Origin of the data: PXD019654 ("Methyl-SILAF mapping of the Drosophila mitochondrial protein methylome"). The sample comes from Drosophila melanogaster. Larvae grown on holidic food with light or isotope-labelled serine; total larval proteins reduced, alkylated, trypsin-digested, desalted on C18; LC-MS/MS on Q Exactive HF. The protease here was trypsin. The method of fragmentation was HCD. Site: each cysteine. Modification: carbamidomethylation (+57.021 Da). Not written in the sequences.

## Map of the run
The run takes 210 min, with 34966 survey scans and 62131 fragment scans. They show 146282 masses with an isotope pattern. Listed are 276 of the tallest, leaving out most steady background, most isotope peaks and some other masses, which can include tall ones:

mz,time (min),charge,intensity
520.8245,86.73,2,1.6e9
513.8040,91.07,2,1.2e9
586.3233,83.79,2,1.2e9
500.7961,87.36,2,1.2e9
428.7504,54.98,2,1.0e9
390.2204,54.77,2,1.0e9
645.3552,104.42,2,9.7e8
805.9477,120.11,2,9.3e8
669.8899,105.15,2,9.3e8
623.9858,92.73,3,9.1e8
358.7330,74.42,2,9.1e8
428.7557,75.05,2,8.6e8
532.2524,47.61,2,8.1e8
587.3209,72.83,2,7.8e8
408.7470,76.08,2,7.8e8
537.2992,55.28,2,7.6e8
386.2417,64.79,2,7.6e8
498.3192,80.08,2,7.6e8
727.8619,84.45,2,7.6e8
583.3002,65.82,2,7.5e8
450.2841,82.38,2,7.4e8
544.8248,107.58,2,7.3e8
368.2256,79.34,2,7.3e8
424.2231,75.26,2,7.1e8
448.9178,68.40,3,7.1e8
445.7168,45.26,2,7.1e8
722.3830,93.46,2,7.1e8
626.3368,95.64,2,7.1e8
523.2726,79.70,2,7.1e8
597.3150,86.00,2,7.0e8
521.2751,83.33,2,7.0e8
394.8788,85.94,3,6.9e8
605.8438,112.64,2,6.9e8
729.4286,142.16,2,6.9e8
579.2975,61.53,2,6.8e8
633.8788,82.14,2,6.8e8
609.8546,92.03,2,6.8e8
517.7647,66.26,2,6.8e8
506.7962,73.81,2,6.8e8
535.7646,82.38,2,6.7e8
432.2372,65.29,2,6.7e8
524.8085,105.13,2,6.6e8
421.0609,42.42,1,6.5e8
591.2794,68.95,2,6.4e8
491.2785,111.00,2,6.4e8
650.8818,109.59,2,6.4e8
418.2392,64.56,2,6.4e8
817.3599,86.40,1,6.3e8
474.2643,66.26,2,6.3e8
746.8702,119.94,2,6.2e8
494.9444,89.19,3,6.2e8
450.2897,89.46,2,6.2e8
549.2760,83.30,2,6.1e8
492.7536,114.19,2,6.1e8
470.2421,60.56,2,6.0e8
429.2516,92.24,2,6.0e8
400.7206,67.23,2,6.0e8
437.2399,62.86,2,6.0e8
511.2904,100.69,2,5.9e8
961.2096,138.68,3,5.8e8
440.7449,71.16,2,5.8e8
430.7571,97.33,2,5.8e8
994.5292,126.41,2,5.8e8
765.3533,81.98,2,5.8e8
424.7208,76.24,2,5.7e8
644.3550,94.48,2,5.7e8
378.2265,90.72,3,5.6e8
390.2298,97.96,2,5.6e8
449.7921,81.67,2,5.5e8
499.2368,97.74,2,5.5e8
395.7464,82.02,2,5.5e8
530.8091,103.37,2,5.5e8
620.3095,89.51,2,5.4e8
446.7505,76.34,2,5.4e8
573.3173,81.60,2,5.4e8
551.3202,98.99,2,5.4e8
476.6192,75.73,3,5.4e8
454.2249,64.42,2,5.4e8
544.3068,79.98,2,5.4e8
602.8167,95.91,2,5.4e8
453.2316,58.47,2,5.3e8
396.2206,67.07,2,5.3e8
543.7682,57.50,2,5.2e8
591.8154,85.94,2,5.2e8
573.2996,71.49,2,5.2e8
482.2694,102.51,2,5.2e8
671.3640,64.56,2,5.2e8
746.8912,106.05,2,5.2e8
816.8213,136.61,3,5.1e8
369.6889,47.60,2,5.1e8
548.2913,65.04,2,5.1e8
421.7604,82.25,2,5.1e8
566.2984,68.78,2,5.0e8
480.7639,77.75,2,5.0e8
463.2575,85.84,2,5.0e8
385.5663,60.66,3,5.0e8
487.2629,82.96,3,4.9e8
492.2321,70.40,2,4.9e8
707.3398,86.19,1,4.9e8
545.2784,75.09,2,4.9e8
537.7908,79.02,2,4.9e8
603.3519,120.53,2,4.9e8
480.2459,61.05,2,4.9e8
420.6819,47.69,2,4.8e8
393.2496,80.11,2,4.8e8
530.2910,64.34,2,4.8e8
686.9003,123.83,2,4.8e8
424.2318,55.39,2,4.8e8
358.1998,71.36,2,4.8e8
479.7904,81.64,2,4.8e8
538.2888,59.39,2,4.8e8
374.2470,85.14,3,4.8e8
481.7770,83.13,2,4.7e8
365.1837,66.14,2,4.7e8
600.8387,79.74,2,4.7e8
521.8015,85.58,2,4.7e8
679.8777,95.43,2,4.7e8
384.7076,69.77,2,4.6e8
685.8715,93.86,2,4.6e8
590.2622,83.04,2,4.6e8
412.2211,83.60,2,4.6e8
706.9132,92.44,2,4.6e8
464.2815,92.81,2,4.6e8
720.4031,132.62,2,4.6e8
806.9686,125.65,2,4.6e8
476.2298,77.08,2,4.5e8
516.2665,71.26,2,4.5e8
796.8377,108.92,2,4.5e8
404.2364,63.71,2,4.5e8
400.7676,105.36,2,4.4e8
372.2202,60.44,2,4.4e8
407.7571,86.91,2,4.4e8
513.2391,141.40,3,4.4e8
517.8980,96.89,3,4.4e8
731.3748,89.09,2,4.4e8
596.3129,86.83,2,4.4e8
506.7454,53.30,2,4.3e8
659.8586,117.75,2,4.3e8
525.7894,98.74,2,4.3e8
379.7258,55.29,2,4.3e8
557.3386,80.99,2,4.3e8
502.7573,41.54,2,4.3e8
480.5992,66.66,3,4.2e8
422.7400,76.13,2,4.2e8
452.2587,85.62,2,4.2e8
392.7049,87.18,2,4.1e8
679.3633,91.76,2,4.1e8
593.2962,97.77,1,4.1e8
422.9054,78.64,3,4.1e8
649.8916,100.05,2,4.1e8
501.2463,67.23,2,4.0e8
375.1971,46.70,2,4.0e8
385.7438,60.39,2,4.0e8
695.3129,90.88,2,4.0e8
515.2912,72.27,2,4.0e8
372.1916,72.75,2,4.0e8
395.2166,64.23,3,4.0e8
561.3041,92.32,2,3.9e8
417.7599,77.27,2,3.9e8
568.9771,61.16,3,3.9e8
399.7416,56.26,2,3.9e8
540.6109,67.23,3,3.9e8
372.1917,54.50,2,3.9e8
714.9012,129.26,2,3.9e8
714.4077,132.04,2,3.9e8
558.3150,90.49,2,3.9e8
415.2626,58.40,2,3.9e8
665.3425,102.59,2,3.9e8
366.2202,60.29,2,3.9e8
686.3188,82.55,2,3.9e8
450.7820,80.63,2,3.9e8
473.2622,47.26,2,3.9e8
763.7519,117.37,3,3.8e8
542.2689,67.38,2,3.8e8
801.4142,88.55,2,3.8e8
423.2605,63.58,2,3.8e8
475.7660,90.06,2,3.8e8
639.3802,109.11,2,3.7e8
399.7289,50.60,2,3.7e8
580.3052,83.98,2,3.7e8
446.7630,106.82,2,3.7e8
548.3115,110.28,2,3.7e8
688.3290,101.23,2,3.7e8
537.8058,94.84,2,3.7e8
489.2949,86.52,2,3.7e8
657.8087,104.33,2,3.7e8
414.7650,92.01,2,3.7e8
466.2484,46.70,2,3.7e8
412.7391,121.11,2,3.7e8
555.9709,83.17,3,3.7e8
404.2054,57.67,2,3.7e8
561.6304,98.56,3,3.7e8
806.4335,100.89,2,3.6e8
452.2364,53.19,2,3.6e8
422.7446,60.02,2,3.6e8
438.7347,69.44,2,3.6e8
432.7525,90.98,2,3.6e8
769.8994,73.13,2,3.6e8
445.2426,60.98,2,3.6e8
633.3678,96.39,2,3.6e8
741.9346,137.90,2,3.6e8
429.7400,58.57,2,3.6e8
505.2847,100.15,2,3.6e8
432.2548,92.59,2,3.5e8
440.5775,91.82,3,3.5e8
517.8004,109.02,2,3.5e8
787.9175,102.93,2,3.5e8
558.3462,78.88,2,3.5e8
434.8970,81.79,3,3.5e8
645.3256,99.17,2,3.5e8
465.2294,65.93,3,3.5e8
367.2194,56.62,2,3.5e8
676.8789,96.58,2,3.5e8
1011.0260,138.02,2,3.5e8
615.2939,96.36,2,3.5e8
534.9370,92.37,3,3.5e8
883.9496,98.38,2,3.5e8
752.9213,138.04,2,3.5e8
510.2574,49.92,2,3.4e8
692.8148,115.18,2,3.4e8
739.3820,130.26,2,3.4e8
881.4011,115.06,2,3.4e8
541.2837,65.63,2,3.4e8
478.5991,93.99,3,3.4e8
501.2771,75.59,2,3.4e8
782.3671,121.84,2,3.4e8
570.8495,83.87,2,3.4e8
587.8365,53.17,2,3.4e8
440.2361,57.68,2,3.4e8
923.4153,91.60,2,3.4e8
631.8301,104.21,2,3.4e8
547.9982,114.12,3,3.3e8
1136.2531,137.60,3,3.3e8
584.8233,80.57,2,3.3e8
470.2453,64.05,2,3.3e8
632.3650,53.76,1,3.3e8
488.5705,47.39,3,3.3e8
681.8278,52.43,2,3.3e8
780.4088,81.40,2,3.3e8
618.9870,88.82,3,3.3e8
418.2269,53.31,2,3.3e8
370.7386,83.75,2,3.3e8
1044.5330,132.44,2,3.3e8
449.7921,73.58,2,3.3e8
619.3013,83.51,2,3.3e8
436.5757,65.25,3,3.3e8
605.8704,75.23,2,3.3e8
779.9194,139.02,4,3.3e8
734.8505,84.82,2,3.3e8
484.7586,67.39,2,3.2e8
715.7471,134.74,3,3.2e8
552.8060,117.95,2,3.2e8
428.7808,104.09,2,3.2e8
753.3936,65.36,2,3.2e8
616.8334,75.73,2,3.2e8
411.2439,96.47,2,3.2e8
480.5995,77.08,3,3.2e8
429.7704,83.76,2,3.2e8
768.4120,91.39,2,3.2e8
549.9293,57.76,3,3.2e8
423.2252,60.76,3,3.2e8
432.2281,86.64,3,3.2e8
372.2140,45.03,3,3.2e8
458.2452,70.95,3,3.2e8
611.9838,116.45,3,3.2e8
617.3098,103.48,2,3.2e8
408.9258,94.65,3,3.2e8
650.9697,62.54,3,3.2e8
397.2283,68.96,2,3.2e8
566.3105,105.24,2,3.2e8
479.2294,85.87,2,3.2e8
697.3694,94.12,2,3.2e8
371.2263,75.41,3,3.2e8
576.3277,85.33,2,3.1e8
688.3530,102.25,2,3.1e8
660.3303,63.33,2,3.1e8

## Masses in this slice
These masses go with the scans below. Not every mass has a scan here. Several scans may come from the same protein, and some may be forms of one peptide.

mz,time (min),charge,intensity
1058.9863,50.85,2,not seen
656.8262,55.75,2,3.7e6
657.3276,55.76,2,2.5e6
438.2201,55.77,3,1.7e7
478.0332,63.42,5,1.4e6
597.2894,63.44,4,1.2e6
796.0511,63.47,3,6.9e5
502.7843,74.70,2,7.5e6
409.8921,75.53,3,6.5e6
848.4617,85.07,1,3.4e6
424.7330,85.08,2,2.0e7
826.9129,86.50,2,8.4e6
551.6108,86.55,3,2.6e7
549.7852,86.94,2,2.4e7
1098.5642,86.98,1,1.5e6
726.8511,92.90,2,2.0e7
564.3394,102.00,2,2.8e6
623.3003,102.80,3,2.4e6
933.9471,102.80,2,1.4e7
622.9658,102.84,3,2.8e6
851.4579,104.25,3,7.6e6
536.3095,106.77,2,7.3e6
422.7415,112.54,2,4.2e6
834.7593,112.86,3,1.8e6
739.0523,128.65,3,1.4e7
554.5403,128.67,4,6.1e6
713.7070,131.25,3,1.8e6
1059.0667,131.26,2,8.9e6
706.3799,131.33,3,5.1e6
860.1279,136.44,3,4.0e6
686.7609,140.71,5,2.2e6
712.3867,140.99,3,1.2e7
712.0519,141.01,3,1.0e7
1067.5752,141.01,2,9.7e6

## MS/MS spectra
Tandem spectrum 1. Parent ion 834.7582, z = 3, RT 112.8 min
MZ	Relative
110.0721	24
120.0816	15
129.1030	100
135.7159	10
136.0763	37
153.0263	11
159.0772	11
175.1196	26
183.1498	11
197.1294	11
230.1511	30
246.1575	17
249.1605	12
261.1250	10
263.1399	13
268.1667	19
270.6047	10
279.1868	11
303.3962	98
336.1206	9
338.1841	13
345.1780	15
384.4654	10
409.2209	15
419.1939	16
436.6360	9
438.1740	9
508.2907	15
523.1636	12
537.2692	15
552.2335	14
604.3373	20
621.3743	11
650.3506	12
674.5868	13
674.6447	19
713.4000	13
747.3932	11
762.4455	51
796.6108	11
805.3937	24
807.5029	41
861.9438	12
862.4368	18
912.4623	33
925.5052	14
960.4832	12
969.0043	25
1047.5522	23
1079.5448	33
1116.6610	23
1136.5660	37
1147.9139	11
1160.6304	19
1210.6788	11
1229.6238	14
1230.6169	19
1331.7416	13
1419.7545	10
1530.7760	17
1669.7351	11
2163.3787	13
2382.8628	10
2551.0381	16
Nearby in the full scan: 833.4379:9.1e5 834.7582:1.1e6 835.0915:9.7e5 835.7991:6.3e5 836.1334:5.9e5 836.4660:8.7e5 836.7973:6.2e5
Possible sequences:
#1 TKDGYLTLGTGSDVQFVDLCRR at M+1 - 90%
Fragment annotation: 175.1196: y1; 604.3373: y4; 805.3937: y14²⁺; 861.9438: y15²⁺; 912.4623: y16²⁺; 969.0043: y17²⁺; 1136.5660: y20²⁺; 230.1511: b2; 345.1780: b3; 960.4832: y17-NH3²⁺; 336.1206: int(DGY); 120.0816: imm(F); 136.0763: imm(Y)

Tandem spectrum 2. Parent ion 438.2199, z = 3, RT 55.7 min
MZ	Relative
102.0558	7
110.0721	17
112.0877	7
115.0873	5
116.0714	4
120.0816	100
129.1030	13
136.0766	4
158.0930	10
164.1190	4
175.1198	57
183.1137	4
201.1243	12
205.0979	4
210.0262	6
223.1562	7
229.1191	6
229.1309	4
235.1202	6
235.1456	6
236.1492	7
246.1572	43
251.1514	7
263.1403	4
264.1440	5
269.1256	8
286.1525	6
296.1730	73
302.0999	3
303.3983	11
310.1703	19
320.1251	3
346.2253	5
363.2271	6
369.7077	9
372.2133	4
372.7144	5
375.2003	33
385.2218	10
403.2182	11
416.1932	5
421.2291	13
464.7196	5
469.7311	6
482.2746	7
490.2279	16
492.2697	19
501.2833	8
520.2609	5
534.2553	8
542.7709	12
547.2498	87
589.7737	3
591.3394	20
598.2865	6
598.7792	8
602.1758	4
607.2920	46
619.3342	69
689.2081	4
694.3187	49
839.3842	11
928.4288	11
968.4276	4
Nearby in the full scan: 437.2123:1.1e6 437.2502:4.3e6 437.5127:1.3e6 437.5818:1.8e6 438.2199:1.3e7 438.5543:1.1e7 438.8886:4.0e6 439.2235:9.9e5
Possible sequences:
#1 VERPHFGDEAR - 99%
Fragment annotation: 175.1198: y1; 246.1572: y2; 375.2003: y3; 490.2279: y4; 547.2498: y5; 694.3187: y6; 416.1932: y7²⁺; 928.4288: y8; 464.7196: y8²⁺; 542.7709: y9²⁺; 607.2920: y10²⁺; 229.1191: b2; 385.2218: b3; 482.2746: b4; 619.3342: b5; 310.1703: b5²⁺; 469.7311: b8²⁺; 534.2553: b9²⁺; 158.0930: y1-NH3; 229.1309: y2-NH3; 598.2865: y10-H2O²⁺; 598.7792: y10-NH3²⁺; 201.1243: a2; 591.3394: a5; 205.0979: int(FG); 235.1202: int(PH); 286.1525: int(ER); 302.0999: int(GDE); 320.1251: int(FGD); 102.0558: imm(E); 110.0721: imm(H); 112.0877: imm(R-NH3); 120.0816: imm(F)

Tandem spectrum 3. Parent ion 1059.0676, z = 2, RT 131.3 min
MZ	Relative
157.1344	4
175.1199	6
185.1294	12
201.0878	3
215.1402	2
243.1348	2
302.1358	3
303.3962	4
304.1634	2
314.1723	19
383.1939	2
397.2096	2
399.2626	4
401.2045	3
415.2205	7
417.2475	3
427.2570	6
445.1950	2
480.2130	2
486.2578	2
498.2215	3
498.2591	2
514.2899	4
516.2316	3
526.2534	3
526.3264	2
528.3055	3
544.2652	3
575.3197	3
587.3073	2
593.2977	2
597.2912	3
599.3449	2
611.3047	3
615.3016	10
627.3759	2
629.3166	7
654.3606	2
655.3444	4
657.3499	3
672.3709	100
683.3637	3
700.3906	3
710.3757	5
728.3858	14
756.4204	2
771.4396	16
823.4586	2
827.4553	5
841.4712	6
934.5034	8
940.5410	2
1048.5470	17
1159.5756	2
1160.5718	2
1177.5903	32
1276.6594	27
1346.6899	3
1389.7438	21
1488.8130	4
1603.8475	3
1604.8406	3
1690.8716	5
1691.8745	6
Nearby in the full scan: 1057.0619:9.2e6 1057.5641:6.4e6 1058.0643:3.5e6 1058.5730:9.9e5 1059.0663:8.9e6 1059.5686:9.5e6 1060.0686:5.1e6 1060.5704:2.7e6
Possible sequences:
#1 LAEISDVLVENYVPGTLER - 99%
Fragment annotation: 175.1199: y1; 304.1634: y2; 417.2475: y3; 575.3197: y5; 672.3709: y6; 771.4396: y7; 934.5034: y8; 1048.5470: y9; 1177.5903: y10; 1276.6594: y11; 1389.7438: y12; 1488.8130: y13; 1603.8475: y14; 1690.8716: y15; 185.1294: b2; 314.1723: b3; 427.2570: b4; 514.2899: b5; 629.3166: b6; 728.3858: b7; 841.4712: b8; 940.5410: b9; 1346.6899: b12; 654.3606: y6-H2O; 655.3444: y6-NH3; 1159.5756: y10-H2O; 1160.5718: y10-NH3; 611.3047: b6-H2O; 710.3757: b7-H2O; 823.4586: b8-H2O; 157.1344: a2; 399.2626: a4; 700.3906: a7; 201.0878: int(AE); 215.1402: int(TL); 243.1348: int(EI); 302.1358: int(SDV); 401.2045: int(AEIS); 415.2205: int(ISDV); 445.1950: int(EISD); 498.2591: int(PGTLE); 1604.8406: y14 M+1; 1691.8745: y15 M+1

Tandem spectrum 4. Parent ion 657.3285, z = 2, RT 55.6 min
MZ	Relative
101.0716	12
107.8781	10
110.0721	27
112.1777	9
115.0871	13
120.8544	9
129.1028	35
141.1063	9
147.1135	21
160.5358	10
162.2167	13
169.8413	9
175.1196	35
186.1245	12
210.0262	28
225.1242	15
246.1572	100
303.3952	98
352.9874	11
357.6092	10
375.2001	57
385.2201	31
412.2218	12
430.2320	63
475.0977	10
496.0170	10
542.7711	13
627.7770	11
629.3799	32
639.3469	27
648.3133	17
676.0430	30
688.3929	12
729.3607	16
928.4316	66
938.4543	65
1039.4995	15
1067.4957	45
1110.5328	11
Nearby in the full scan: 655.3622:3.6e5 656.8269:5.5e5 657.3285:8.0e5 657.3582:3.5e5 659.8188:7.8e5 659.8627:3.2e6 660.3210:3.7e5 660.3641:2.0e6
Possible sequences:
#1 VERPHFGDEAR at M+1 - 99%
Fragment annotation: 175.1196: y1; 246.1572: y2; 375.2001: y3; 928.4316: y8; 542.7711: y9²⁺; 385.2201: b3; 938.4543: b8; 1067.4957: b9; 1039.4995: a9; 648.3133: precursor-NH3²⁺; 110.0721: imm(H)

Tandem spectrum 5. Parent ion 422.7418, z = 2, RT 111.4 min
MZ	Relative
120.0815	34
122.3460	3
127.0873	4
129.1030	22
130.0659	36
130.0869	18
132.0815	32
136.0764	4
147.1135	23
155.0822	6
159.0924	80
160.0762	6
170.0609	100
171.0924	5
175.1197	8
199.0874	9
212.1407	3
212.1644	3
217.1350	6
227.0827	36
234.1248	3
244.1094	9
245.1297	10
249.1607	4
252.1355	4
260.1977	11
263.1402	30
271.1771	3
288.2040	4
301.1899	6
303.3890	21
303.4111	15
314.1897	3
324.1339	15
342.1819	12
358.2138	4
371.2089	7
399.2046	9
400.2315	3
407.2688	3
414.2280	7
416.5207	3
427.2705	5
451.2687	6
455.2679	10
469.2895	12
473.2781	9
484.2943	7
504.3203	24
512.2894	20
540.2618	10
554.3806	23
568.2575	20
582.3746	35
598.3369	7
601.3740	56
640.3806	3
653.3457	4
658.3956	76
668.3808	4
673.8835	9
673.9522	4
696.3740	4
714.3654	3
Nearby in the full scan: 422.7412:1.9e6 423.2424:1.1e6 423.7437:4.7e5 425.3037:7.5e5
Possible sequences:
#1 WGPPFLK - 99%
Fragment annotation: 147.1135: y1; 260.1977: y2; 407.2688: y3; 504.3203: y4; 601.3740: y5; 301.1899: y5²⁺; 658.3956: y6; 244.1094: b2; 129.1030: y1-H2O; 130.0869: y1-NH3; 414.2280: precursor-NH3²⁺; 252.1355: int(GPP); 342.1819: int(PPF); 358.2138: int(PFL); 399.2046: int(GPPF); 455.2679: int(PPFL); 120.0815: imm(F); 159.0924: imm(W)

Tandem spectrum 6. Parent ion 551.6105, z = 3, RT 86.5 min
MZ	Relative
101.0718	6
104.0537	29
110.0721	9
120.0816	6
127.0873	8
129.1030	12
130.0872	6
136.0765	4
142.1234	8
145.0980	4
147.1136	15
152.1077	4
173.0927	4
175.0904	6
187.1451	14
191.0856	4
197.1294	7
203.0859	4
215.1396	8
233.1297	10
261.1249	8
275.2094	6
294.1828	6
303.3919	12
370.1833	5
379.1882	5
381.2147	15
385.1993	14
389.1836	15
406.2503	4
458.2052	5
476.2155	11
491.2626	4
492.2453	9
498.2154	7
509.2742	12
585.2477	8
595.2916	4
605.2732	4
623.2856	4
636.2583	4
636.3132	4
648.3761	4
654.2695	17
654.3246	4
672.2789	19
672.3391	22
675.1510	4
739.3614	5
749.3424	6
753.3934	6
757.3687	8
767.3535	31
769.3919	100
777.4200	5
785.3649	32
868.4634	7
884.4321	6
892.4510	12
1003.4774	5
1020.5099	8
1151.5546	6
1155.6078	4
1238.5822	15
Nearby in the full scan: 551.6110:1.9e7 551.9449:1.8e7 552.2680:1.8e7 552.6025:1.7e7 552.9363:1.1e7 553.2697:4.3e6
Possible sequences:
#1 MGTAHSSIVPYQSFK - 99%
Fragment annotation: 147.1136: y1; 294.1828: y2; 381.2147: y3; 509.2742: y4; 672.3391: y5; 769.3919: y6; 385.1993: y6²⁺; 868.4634: y7; 1155.6078: y10; 498.2154: b5; 585.2477: b6; 672.2789: b7; 785.3649: b8; 884.4321: b9; 129.1030: y1-H2O; 130.0872: y1-NH3; 491.2626: y4-H2O; 492.2453: y4-NH3; 654.3246: y5-H2O; 654.2695: b7-H2O; 767.3535: b8-H2O; 757.3687: a8; 145.0980: int(TA-CO); 173.0927: int(TA); 197.1294: int(VP); 233.1297: int(PY-CO); 261.1249: int(PY); 389.1836: int(PYQ); 476.2155: int(PYQS); 623.2856: int(PYQSF); 101.0718: imm(Q); 104.0537: imm(M); 110.0721: imm(H); 120.0816: imm(F); 136.0765: imm(Y)
Probably mixed in: LTAMSMQDEELMKK, 3+, precursor 552.27. Ions: 215.1396: b2; 275.2094: y2; 406.2503: y3; 648.3761: y5; 777.4200: y6; 892.4510: y7; 1020.5099: y8; 1151.5546: y9; 1238.5822: y10

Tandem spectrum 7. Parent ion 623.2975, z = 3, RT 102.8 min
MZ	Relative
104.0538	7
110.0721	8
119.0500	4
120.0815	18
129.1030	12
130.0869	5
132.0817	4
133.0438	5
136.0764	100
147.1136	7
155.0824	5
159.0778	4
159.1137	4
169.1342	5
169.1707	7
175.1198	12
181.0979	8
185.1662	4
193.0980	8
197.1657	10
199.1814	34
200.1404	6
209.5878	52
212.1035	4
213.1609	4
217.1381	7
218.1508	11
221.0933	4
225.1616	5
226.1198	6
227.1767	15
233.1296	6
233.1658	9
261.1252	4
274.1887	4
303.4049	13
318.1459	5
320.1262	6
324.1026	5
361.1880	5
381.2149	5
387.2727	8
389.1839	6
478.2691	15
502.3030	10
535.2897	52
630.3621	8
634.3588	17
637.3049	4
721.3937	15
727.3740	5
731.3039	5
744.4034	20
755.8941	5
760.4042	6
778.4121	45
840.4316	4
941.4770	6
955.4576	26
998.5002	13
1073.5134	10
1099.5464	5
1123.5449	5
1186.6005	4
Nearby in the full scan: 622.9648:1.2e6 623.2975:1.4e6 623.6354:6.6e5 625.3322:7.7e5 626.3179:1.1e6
Possible sequences:
#1 LIYCSMTGYGSVGPYAK at M+1 - 90%
Fragment annotation: 147.1136: y1; 218.1508: y2; 381.2149: y3; 478.2691: y4; 535.2897: y5; 634.3588: y6; 721.3937: y7; 778.4121: y8; 941.4770: y9; 998.5002: y10; 1099.5464: y11; 227.1767: b2; 637.3049: b5; 129.1030: y1-H2O; 130.0869: y1-NH3; 200.1404: y2-H2O; 760.4042: y8-H2O; 199.1814: a2; 155.0824: int(GP); 159.0778: int(TG); 193.0980: int(GY-CO); 221.0933: int(GY); 233.1296: int(PY-CO); 261.1252: int(PY); 318.1459: int(GPY); 320.1262: int(SMT); 324.1026: int(YC); 389.1839: int(GPYA); 104.0538: imm(M); 133.0438: imm(C(cam)); 136.0764: imm(Y)

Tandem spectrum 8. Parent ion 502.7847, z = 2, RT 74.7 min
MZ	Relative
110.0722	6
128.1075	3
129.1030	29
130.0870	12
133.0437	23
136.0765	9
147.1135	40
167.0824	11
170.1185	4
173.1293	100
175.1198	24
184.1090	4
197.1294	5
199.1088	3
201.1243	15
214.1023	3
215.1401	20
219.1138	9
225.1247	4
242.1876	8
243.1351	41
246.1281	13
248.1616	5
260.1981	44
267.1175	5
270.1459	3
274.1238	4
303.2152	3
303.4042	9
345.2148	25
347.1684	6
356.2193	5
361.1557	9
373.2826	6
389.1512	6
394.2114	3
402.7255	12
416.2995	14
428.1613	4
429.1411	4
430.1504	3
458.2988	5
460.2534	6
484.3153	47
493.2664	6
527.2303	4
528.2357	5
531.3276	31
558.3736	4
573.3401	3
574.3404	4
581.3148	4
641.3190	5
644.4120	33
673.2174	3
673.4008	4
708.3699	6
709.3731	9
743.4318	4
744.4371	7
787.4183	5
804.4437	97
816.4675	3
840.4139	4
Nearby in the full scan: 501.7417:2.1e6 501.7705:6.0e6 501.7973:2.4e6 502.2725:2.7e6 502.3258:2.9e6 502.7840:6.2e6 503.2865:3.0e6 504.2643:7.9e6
Possible sequences:
#1 SICIDIKR - 99%
Fragment annotation: 175.1198: y1; 303.2152: y2; 416.2995: y3; 531.3276: y4; 644.4120: y5; 804.4437: y6; 402.7255: y6²⁺; 201.1243: b2; 361.1557: b3; 787.4183: y6-NH3; 394.2114: y6-NH3²⁺; 173.1293: a2; 242.1876: int(IK); 246.1281: int(IC-CO); 274.1238: int(IC); 389.1512: int(CID); 133.0437: imm(C(cam))

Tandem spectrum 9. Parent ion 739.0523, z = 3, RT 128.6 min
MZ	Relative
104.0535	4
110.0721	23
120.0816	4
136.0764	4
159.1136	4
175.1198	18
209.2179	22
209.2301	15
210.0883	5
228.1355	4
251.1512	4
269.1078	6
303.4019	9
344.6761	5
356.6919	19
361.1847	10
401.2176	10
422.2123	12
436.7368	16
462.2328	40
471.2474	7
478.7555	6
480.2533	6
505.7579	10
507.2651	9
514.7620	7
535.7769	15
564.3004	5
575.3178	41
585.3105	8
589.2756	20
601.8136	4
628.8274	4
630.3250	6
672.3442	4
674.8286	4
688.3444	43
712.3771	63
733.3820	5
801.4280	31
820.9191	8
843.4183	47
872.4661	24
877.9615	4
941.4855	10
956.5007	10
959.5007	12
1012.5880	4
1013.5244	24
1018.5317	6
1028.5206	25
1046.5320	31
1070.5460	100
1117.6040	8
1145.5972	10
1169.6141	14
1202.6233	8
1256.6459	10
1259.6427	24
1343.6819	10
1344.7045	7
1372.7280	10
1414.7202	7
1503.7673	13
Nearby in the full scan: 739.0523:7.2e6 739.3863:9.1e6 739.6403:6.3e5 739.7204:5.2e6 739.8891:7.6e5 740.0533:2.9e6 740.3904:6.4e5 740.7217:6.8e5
Possible sequences:
#1 RPGYDVIASSVGGLMHITGER - 99%
Fragment annotation: 175.1198: y1; 361.1847: y3; 462.2328: y4; 575.3178: y5; 712.3771: y6; 356.6919: y6²⁺; 843.4183: y7; 422.2123: y7²⁺; 956.5007: y8; 478.7555: y8²⁺; 1013.5244: y9; 507.2651: y9²⁺; 1070.5460: y10; 535.7769: y10²⁺; 1169.6141: y11; 585.3105: y11²⁺; 1256.6459: y12; 628.8274: y12²⁺; 1343.6819: y13; 672.3442: y13²⁺; 1414.7202: y14; 589.2756: b5; 688.3444: b6; 344.6761: b6²⁺; 801.4280: b7; 401.2176: b7²⁺; 872.4661: b8; 436.7368: b8²⁺; 959.5007: b9; 480.2533: b9²⁺; 1046.5320: b10; 1145.5972: b11; 1202.6233: b12; 601.8136: b12²⁺; 1259.6427: b13; 630.3250: b13²⁺; 1372.7280: b14; 1503.7673: b15; 820.9191: b16²⁺; 941.4855: b9-H2O; 471.2474: b9-H2O²⁺; 1028.5206: b10-H2O; 514.7620: b10-H2O²⁺; 564.3004: b11-H2O²⁺; 1018.5317: a10; 1117.6040: a11; 733.3820: precursor-NH3³⁺; 228.1355: int(GGL); 251.1512: int(HI); 269.1078: int(MH); 104.0535: imm(M); 110.0721: imm(H); 136.0764: imm(Y)

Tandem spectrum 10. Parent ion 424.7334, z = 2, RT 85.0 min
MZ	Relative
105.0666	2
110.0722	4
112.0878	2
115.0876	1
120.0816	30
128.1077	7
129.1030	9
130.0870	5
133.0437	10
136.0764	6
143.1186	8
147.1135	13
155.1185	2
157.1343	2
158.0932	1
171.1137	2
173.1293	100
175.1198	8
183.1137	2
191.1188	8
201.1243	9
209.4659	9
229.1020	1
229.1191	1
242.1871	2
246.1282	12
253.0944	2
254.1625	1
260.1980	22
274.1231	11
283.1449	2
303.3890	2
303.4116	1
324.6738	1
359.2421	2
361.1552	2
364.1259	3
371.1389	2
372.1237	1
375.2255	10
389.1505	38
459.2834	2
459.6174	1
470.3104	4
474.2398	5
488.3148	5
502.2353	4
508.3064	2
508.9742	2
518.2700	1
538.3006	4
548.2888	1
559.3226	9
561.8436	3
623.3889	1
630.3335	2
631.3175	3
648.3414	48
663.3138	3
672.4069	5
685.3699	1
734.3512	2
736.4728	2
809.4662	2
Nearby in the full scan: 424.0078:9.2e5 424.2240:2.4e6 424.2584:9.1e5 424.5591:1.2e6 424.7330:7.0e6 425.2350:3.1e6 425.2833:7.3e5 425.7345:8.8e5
Compared with scan 8, the neutral mass is about 156.10 Da lighter. The peaks in common include that scan's b2 and b3. Shifted by that mass: that scan's y2 to 147.1135 (y1 here), y3 to 260.1980 (y2 here), y4 to 375.2255 (y3 here), y5 to 488.3148 (y4 here), y6 to 648.3414 (y5 here).
Possible sequences:
#1 SICIDIK - 99%
Fragment annotation: 147.1135: y1; 260.1980: y2; 375.2255: y3; 488.3148: y4; 648.3414: y5; 324.6738: y5²⁺; 201.1243: b2; 361.1552: b3; 474.2398: b4; 129.1030: y1-H2O; 130.0870: y1-NH3; 242.1871: y2-H2O; 630.3335: y5-H2O; 631.3175: y5-NH3; 183.1137: b2-H2O; 173.1293: a2; 229.1191: int(ID); 246.1282: int(IC-CO); 274.1231: int(IC); 389.1505: int(CID); 502.2353: int(ICID); 133.0437: imm(C(cam))

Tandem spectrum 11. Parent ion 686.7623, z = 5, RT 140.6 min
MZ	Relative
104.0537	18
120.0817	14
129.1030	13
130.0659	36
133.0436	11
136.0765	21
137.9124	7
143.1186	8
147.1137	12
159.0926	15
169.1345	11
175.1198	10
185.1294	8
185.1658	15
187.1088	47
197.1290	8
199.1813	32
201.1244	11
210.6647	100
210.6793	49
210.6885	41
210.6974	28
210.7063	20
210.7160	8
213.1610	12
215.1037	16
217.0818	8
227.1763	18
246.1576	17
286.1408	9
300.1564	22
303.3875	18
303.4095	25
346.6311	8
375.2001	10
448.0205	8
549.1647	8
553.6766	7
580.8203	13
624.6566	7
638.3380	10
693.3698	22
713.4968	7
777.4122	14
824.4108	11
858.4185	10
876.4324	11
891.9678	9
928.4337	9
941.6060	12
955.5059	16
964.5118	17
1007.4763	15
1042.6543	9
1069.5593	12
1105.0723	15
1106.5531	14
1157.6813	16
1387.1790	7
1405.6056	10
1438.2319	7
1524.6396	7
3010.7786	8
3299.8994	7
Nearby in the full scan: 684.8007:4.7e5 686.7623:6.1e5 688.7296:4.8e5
Possible sequences:
#1 IIAGPYCTMVLADLGAEVIKVERPHFGDEAR at M+2 - 90%
Fragment annotation: 175.1198: y1; 246.1576: y2; 375.2001: y3; 928.4337: y8; 777.4122: y13²⁺; 955.5059: y17²⁺; 1069.5593: y19²⁺; 1105.0723: y20²⁺; 227.1763: b2; 876.4324: b8; 1007.4763: b9; 1106.5531: b10; 858.4185: b8-H2O; 199.1813: a2; 286.1408: int(DLG); 300.1564: int(LAD); 104.0537: imm(M); 120.0817: imm(F); 133.0436: imm(C(cam)); 136.0765: imm(Y)

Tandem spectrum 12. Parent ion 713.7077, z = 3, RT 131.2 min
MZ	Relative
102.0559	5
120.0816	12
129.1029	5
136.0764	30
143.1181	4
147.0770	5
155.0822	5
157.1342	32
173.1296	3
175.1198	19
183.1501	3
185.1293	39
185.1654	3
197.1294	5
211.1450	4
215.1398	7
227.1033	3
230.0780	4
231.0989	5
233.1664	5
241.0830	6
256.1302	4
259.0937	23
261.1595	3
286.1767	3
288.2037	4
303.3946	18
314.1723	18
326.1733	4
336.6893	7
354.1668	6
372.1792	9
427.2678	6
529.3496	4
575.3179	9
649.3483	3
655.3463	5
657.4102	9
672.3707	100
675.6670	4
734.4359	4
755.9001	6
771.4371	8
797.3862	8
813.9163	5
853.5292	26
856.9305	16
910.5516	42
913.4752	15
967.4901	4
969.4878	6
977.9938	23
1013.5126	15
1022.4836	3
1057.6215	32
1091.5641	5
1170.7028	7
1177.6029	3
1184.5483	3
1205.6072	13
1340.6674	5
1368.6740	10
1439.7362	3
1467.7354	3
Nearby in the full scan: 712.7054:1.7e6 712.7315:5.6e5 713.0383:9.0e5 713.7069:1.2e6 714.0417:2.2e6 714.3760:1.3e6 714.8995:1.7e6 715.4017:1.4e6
Against scan 3, the neutral mass is about 21.98 Da heavier. Shared peaks include that scan's b2, b3, y1, y5, y6 and y7. Moved by the same mass: scan 3's b12 to 1368.6740.
Possible sequences:
#1 LAEISDVLVENYVPGTLER, carrying a sodium ion in place of a proton (+21.982 Da) at an undetermined site - 90%
Fragment annotation: 175.1198: y1; 575.3179: y5; 672.3707: y6; 336.6893: y6²⁺; 771.4371: y7; 755.9001: y13²⁺; 856.9305: y15²⁺; 913.4752: y16²⁺; 977.9938: y17²⁺; 1013.5126: y18²⁺; 185.1293: b2; 314.1723: b3; 1091.5641: b10; 1205.6072: b11; 1368.6740: b12; 1467.7354: b13; 655.3463: y6-NH3; 969.4878: y17-NH3²⁺; 157.1342: a2; 286.1767: a3; 1439.7362: a13; 155.0822: int(PG); 197.1294: int(VP); 215.1398: int(TL); 256.1302: int(PGT); 102.0559: imm(E); 136.0764: imm(Y)

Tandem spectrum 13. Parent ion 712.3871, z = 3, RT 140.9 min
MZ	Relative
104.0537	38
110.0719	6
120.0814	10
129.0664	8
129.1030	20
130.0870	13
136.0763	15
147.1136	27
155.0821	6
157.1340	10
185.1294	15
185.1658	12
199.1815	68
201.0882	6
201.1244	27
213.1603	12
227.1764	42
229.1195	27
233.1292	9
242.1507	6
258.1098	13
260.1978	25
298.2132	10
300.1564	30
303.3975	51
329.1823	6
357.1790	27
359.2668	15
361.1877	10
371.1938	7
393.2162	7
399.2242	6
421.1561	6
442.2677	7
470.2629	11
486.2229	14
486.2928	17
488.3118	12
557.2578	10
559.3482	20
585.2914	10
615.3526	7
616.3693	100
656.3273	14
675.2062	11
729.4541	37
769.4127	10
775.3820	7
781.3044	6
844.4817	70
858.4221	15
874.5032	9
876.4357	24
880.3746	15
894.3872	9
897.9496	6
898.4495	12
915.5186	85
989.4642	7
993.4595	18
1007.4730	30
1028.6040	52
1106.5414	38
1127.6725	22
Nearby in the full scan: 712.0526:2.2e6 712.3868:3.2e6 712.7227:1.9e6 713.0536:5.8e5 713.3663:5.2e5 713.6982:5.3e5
Possible sequences:
#1 IIAGPYCTMVLADLGAEVIK at M+1 - 99%
Fragment annotation: 147.1136: y1; 260.1978: y2; 359.2668: y3; 488.3118: y4; 559.3482: y5; 616.3693: y6; 729.4541: y7; 844.4817: y8; 915.5186: y9; 1028.6040: y10; 1127.6725: y11; 227.1764: b2; 298.2132: b3; 615.3526: b6; 775.3820: b7; 876.4357: b8; 1007.4730: b9; 1106.5414: b10; 129.1030: y1-H2O; 130.0870: y1-NH3; 858.4221: b8-H2O; 989.4642: b9-H2O; 199.1815: a2; 129.0664: int(AG); 155.0821: int(GP); 157.1340: int(IA-CO); 185.1294: int(IA); 185.1658: int(VL-CO); 201.0882: int(AE); 201.1244: int(DL-CO); 213.1603: int(VL); 229.1195: int(DL); 242.1507: int(IAG); 258.1098: int(GAE); 300.1564: int(LAD); 357.1790: int(ADLG); 371.1938: int(LGAE); 399.2242: int(VLAD); 421.1561: int(PYC); 104.0537: imm(M); 136.0763: imm(Y)

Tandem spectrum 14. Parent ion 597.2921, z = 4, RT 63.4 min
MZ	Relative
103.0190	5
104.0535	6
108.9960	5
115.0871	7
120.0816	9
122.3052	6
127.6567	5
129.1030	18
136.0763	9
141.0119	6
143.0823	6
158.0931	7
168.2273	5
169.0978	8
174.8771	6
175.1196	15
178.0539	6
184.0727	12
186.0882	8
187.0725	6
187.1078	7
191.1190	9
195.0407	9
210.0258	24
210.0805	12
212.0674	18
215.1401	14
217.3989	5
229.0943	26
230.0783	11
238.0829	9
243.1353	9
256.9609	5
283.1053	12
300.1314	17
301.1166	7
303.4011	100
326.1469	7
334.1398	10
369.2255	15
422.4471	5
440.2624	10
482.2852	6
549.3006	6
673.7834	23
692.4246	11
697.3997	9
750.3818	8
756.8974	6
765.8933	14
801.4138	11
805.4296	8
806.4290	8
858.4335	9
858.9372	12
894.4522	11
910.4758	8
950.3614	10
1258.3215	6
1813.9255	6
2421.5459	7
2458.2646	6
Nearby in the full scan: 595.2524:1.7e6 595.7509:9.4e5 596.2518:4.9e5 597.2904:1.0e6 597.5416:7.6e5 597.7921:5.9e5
Possible sequences:
#1 NNAADNANASDVDERHPLHGIR - 90%
Fragment annotation: 175.1196: y1; 482.2852: y4; 692.4246: y6; 765.8933: y13²⁺; 801.4138: y14²⁺; 858.4335: y15²⁺; 229.0943: b2; 300.1314: b3; 158.0931: y1-NH3; 549.3006: y9-NH3²⁺; 212.0674: b2-NH3; 283.1053: b3-NH3; 301.1166: int(ADN); 858.9372: y15²⁺ M+1

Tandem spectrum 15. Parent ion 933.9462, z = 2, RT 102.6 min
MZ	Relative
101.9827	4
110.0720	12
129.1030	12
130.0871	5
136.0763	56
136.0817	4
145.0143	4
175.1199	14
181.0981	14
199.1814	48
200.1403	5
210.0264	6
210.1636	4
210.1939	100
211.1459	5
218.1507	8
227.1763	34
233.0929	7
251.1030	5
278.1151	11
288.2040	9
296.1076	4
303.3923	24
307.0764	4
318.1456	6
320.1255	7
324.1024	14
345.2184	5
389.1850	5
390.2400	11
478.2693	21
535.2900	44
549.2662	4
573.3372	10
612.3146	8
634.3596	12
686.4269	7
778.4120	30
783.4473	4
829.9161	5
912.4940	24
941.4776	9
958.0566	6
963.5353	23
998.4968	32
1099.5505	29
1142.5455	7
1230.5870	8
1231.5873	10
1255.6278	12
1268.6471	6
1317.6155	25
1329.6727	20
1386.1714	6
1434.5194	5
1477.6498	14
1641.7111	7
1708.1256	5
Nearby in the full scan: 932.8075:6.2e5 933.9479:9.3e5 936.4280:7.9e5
Possible sequences:
#1 LIYCSMTGYGSVGPYAK - 99%
Fragment annotation: 218.1507: y2; 478.2693: y4; 535.2900: y5; 634.3596: y6; 778.4120: y8; 941.4776: y9; 998.4968: y10; 1099.5505: y11; 1230.5870: y12; 1317.6155: y13; 1477.6498: y14; 227.1763: b2; 390.2400: b3; 129.1030: y1-H2O; 130.0871: y1-NH3; 200.1403: y2-H2O; 199.1814: a2; 278.1151: int(GYG); 296.1076: int(YC-CO); 318.1456: int(GPY); 324.1024: int(YC); 389.1850: int(GPYA); 136.0763: imm(Y); 1231.5873: y12 M+1

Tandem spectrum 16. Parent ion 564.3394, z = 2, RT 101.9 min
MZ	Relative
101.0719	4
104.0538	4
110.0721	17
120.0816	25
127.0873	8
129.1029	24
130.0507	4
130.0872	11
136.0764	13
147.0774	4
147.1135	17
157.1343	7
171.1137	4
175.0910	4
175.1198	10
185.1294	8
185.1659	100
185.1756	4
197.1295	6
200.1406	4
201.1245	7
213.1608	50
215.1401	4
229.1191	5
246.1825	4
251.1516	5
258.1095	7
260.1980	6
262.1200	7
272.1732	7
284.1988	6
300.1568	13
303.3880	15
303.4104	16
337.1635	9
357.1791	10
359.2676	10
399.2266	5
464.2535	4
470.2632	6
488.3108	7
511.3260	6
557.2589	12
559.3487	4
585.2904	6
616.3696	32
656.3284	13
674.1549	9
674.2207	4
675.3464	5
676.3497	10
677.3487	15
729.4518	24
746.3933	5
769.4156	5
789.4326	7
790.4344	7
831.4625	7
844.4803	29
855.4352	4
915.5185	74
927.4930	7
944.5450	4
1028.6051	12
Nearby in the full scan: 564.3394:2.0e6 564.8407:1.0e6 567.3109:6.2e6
Possible sequences:
#1 VLADLGAEVIK - 99%
Fragment annotation: 147.1135: y1; 260.1980: y2; 359.2676: y3; 488.3108: y4; 559.3487: y5; 616.3696: y6; 729.4518: y7; 844.4803: y8; 915.5185: y9; 1028.6051: y10; 213.1608: b2; 284.1988: b3; 399.2266: b4; 769.4156: b8; 129.1029: y1-H2O; 130.0872: y1-NH3; 185.1659: a2; 157.1343: int(LA-CO); 171.1137: int(LG); 185.1294: int(LA); 201.1245: int(DL-CO); 229.1191: int(DL); 258.1095: int(GAE); 300.1568: int(LAD); 357.1791: int(ADLG)

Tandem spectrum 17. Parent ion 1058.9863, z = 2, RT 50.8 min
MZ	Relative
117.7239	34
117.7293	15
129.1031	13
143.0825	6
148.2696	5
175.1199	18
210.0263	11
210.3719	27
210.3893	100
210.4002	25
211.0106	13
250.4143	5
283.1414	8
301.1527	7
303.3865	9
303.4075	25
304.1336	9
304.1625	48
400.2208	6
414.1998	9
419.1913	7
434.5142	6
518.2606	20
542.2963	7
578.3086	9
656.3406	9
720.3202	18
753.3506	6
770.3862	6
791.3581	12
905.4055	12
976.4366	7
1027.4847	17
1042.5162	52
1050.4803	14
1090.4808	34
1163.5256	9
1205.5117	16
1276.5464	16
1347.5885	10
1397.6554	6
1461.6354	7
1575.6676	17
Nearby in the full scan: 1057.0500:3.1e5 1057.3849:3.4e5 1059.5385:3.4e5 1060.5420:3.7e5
Possible sequences:
#1 AAVGDKNNAADNANASDVDER - 99%
Fragment annotation: 175.1199: y1; 304.1625: y2; 419.1913: y3; 518.2606: y4; 720.3202: y6; 791.3581: y7; 905.4055: y8; 976.4366: y9; 1090.4808: y10; 1205.5117: y11; 1276.5464: y12; 1347.5885: y13; 1461.6354: y14; 1575.6676: y15; 143.0825: b2; 414.1998: b5; 542.2963: b6; 656.3406: b7; 770.3862: b8; 1027.4847: b11; 1397.6554: b15; 753.3506: b8-NH3; 1050.4803: precursor-NH3²⁺; 301.1527: int(GDK); 400.2208: int(VGDK)

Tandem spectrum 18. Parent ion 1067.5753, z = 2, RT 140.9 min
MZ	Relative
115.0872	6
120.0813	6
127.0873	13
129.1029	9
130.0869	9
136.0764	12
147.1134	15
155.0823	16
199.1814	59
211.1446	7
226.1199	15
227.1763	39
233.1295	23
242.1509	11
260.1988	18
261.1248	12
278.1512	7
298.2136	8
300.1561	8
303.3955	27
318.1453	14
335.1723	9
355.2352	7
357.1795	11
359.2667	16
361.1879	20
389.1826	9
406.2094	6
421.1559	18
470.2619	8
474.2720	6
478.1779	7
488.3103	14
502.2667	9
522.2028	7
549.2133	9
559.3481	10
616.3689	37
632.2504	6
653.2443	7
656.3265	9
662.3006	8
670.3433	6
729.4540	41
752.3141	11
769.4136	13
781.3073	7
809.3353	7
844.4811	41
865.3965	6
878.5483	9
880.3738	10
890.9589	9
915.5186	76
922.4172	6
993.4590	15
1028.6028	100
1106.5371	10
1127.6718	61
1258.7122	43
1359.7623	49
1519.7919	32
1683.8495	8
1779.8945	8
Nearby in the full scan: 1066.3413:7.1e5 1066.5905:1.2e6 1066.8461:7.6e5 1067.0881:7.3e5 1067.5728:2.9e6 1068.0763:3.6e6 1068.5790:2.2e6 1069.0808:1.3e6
Relative to scan 16, the neutral mass is about 1006.47 Da heavier. Shared peaks include scan 16's y3, y4, y5, y6, y7, y8, y9 and y10.
Possible sequences:
#1 IIAGPYCTMVLADLGAEVIK - 99%
Fragment annotation: 147.1134: y1; 260.1988: y2; 359.2667: y3; 488.3103: y4; 559.3481: y5; 616.3689: y6; 729.4540: y7; 844.4811: y8; 915.5186: y9; 1028.6028: y10; 1127.6718: y11; 1258.7122: y12; 1359.7623: y13; 1519.7919: y14; 1779.8945: y16; 227.1763: b2; 298.2136: b3; 355.2352: b4; 1106.5371: b10; 129.1029: y1-H2O; 130.0869: y1-NH3; 199.1814: a2; 127.0873: int(GP-CO); 155.0823: int(GP); 226.1199: int(AGP); 233.1295: int(PY-CO); 242.1509: int(IAG); 261.1248: int(PY); 300.1561: int(LAD); 318.1453: int(GPY); 357.1795: int(ADLG); 389.1826: int(AGPY); 421.1559: int(PYC); 478.1779: int(GPYC); 522.2028: int(PYCT); 653.2443: int(PYCTM); 752.3141: int(PYCTMV); 136.0764: imm(Y)

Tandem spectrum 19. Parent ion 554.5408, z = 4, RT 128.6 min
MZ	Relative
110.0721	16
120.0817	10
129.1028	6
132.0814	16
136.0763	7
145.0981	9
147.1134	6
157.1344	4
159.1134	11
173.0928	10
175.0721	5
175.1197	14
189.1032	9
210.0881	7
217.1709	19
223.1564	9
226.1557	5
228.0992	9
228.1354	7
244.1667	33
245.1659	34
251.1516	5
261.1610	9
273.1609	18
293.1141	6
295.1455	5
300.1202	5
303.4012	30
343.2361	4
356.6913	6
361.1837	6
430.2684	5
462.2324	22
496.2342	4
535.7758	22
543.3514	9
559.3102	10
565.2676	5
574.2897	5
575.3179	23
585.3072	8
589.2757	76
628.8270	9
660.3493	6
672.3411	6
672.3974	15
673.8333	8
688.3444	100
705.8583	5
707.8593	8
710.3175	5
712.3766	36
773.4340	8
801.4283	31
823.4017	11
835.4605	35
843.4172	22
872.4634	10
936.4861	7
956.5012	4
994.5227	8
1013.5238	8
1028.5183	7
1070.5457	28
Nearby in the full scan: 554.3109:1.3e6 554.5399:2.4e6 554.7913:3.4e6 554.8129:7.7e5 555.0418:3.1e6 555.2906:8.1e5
The same neutral mass as scan 9, in a different charge state and at about the same time. Shared peaks include that scan's y7, y8, y9, y10, y10²⁺, y11²⁺, y12²⁺ and y13²⁺.
Possible sequences:
#1 RPGYDVIASSVGGLMHITGER - 99%
Fragment annotation: 175.1197: y1; 361.1837: y3; 462.2324: y4; 575.3179: y5; 712.3766: y6; 356.6913: y6²⁺; 843.4172: y7; 956.5012: y8; 1013.5238: y9; 1070.5457: y10; 535.7758: y10²⁺; 585.3072: y11²⁺; 628.8270: y12²⁺; 672.3411: y13²⁺; 707.8593: y14²⁺; 589.2757: b5; 688.3444: b6; 801.4283: b7; 872.4634: b8; 1028.5183: b10-H2O; 660.3493: a6; 773.4340: a7; 175.0721: int(SS); 223.1564: int(HI-CO); 228.1354: int(GGL); 251.1516: int(HI); 110.0721: imm(H); 136.0763: imm(Y)

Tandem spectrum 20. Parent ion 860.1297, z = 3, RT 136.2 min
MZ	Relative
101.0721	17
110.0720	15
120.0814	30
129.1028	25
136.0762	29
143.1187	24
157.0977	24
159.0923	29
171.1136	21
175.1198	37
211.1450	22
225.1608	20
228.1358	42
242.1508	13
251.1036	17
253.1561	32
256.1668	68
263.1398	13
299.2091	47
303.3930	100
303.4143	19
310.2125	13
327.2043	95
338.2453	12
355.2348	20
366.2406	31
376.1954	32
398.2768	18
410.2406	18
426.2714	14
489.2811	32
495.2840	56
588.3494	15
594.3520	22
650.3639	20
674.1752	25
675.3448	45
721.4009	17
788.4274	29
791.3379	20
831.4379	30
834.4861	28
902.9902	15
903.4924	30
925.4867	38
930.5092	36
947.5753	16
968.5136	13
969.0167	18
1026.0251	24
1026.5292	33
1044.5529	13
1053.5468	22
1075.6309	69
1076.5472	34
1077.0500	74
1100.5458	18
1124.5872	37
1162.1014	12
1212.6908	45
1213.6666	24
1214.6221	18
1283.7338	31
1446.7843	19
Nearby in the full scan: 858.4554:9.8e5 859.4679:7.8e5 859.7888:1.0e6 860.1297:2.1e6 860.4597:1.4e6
Possible sequences:
#1 VGVAVTDMSTGLYAHGAILAALYQR at M+1 - 99%
Fragment annotation: 175.1198: y1; 650.3639: y5; 721.4009: y6; 834.4861: y7; 947.5753: y8; 1075.6309: y10; 1212.6908: y11; 1283.7338: y12; 1446.7843: y13; 902.9902: y17²⁺; 968.5136: y18²⁺; 1026.0251: y19²⁺; 1076.5472: y20²⁺; 157.0977: b2; 256.1668: b3; 327.2043: b4; 426.2714: b5; 129.1028: a2; 299.2091: a4; 398.2768: a5; 228.1358: int(GVA); 242.1508: int(GAI); 355.2348: int(GAIL); 101.0721: imm(Q); 110.0720: imm(H); 136.0762: imm(Y); 903.4924: y17²⁺ M+1; 969.0167: y18²⁺ M+1; 1026.5292: y19²⁺ M+1; 1077.0500: y20²⁺ M+1

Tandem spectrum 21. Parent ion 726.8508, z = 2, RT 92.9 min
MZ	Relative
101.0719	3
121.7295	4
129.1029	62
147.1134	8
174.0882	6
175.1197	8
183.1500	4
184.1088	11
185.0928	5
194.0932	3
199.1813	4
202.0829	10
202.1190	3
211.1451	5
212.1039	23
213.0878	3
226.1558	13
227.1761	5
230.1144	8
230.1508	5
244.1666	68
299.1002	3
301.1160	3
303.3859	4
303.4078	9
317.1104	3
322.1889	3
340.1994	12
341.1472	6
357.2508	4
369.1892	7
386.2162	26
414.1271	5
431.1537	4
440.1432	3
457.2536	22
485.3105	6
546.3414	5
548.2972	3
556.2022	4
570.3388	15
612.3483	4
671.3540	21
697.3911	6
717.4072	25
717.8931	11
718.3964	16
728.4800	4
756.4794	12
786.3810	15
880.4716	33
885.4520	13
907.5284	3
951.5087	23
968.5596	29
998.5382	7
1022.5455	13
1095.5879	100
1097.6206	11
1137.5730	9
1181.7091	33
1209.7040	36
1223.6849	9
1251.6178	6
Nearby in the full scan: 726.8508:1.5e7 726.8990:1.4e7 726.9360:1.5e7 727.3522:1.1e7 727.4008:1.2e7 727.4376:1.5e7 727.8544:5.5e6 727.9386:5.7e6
Possible sequences:
#1 NSNDAAYFLAPNR - 99%
Fragment annotation: 175.1197: y1; 386.2162: y3; 457.2536: y4; 570.3388: y5; 717.4072: y6; 880.4716: y7; 951.5087: y8; 1022.5455: y9; 1137.5730: y10; 1251.6178: y11; 202.0829: b2; 431.1537: b4; 369.1892: y3-NH3; 299.1002: b3-NH3; 414.1271: b4-NH3; 556.2022: b6-NH3; 174.0882: a2; 301.1160: int(NDA); 317.1104: int(SND)
Probably mixed in: ILYRPIPDQLPK, 2+, precursor 726.94. Ions: 147.1134: y1; 227.1761: b2; 244.1666: y2; 357.2508: y3; 485.3105: y4; 546.3414: b4; 697.3911: y6; 756.4794: b6; 907.5284: y8; 968.5596: b8; 1209.7040: b10

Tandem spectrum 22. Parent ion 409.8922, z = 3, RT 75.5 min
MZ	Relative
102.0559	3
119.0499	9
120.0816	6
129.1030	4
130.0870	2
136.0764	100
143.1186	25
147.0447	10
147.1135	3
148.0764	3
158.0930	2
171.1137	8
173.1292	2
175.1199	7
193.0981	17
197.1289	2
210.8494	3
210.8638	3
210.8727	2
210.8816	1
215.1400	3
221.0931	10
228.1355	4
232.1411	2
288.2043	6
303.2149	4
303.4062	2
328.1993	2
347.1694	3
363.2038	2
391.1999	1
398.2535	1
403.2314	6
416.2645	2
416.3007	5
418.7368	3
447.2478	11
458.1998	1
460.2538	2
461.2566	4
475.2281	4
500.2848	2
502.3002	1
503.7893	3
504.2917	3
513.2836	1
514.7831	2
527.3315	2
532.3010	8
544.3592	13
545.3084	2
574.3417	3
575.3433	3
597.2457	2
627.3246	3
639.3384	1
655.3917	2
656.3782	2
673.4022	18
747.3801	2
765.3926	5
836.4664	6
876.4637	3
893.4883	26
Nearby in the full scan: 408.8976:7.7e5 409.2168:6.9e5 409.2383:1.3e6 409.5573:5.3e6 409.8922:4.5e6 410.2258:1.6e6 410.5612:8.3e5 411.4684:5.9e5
Possible sequences:
#1 YGLGYEQLRK at M+1 - 99%
Fragment annotation: 147.1135: y1; 303.2149: y2; 416.3007: y3; 544.3592: y4; 673.4022: y5; 836.4664: y6; 418.7368: y6²⁺; 893.4883: y7; 447.2478: y7²⁺; 503.7893: y8²⁺; 532.3010: y9²⁺; 221.0931: b2; 391.1999: b4; 129.1030: y1-H2O; 130.0870: y1-NH3; 527.3315: y4-NH3; 655.3917: y5-H2O; 656.3782: y5-NH3; 328.1993: y5-H2O²⁺; 876.4637: y7-NH3; 193.0981: a2; 363.2038: a4; 143.1186: int(GL-CO); 171.1137: int(GL); 228.1355: int(GLG); 398.2535: int(QLR); 102.0559: imm(E); 136.0764: imm(Y); 504.2917: y8²⁺ M+1

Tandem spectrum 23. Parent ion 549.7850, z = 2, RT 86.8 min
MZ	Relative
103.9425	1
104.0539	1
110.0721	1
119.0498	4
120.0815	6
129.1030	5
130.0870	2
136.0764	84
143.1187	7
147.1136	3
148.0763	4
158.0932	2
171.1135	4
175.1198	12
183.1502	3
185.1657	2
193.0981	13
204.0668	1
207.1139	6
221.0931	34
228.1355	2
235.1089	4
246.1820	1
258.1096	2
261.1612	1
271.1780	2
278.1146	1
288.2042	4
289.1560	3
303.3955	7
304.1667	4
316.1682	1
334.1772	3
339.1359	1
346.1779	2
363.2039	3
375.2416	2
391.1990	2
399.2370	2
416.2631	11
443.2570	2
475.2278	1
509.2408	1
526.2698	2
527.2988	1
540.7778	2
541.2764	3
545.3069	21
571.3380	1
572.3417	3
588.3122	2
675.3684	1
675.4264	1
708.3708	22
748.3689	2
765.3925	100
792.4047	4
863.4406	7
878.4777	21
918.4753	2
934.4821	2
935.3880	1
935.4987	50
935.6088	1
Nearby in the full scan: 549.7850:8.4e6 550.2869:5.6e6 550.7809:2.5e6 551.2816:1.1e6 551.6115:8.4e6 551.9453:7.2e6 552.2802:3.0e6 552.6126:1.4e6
Possible sequences:
#1 YGLGYEQLR - 99%
Fragment annotation: 175.1198: y1; 288.2042: y2; 416.2631: y3; 545.3069: y4; 708.3708: y5; 765.3925: y6; 878.4777: y7; 935.4987: y8; 221.0931: b2; 334.1772: b3; 391.1990: b4; 158.0932: y1-NH3; 271.1780: y2-NH3; 399.2370: y3-NH3; 527.2988: y4-H2O; 346.1779: y5-NH3²⁺; 748.3689: y6-NH3; 918.4753: y8-NH3; 316.1682: b3-H2O; 193.0981: a2; 363.2039: a4; 540.7778: precursor-H2O²⁺; 541.2764: precursor-NH3²⁺; 143.1187: int(GL-CO); 171.1135: int(GL); 228.1355: int(GLG); 258.1096: int(EQ); 136.0764: imm(Y)

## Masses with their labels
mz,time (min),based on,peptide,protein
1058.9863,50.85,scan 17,AAVGDKNNAADNANASDVDER,LP04613p (Q9VDL4)
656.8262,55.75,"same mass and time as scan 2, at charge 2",VERPHFGDEAR,LP04613p (Q9VDL4)
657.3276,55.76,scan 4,VERPHFGDEAR at M+1,LP04613p (Q9VDL4)
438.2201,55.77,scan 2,VERPHFGDEAR,LP04613p (Q9VDL4)
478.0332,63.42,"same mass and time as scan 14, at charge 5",NNAADNANASDVDERHPLHGIR,LP04613p (Q9VDL4)
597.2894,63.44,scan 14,NNAADNANASDVDERHPLHGIR,LP04613p (Q9VDL4)
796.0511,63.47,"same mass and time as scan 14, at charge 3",NNAADNANASDVDERHPLHGIR,LP04613p (Q9VDL4)
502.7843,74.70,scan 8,SICIDIKR,LP04613p (Q9VDL4)
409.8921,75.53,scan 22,YGLGYEQLRK at M+1,LP04613p (Q9VDL4)
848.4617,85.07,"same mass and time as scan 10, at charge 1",SICIDIK,LP04613p (Q9VDL4)
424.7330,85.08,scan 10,SICIDIK,LP04613p (Q9VDL4)
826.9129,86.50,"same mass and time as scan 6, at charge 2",MGTAHSSIVPYQSFK,LP04613p (Q9VDL4)
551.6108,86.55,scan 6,MGTAHSSIVPYQSFK,LP04613p (Q9VDL4)
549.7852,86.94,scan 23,YGLGYEQLR,LP04613p (Q9VDL4)
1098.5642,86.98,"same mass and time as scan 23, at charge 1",YGLGYEQLR,LP04613p (Q9VDL4)
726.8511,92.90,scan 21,NSNDAAYFLAPNR,LP04613p (Q9VDL4)
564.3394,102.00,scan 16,VLADLGAEVIK,LP04613p (Q9VDL4)
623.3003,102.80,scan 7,LIYCSMTGYGSVGPYAK at M+1,LP04613p (Q9VDL4)
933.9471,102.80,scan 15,LIYCSMTGYGSVGPYAK,LP04613p (Q9VDL4)
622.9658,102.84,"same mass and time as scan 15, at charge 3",LIYCSMTGYGSVGPYAK,LP04613p (Q9VDL4)
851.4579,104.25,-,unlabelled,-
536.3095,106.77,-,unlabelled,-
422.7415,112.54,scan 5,WGPPFLK,LP04613p (Q9VDL4)
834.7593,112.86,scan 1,TKDGYLTLGTGSDVQFVDLCRR at M+1,LP04613p (Q9VDL4)
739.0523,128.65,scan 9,RPGYDVIASSVGGLMHITGER,LP04613p (Q9VDL4)
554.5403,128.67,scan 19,RPGYDVIASSVGGLMHITGER,LP04613p (Q9VDL4)
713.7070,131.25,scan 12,"LAEISDVLVENYVPGTLER and a sodium ion in place of a proton (+21.982 Da), position not fixed by the fragments",LP04613p (Q9VDL4)
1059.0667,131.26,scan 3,LAEISDVLVENYVPGTLER,LP04613p (Q9VDL4)
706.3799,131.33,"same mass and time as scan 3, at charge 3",LAEISDVLVENYVPGTLER,LP04613p (Q9VDL4)
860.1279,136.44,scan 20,VGVAVTDMSTGLYAHGAILAALYQR at M+1,LP04613p (Q9VDL4)
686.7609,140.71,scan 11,IIAGPYCTMVLADLGAEVIKVERPHFGDEAR at M+2,LP04613p (Q9VDL4)
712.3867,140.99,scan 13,IIAGPYCTMVLADLGAEVIK at M+1,LP04613p (Q9VDL4)
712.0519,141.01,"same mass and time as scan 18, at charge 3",IIAGPYCTMVLADLGAEVIK,LP04613p (Q9VDL4)
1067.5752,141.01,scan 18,IIAGPYCTMVLADLGAEVIK,LP04613p (Q9VDL4)

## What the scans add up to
- Scans 1, 2, 3, 4, 5, 6, 7, 8, 9, 10, 11, 12, 13, 14, 15, 16, 17, 18, 19, 20, 21, 22 and 23: 18 peptides of LP04613p (Dmel\CG10877, Q9VDL4). These scans cover residues 26-53, 60-90, 92-111, 115-122, 130-158, 163-200, 207-231 and 269-305 of its 441 residues.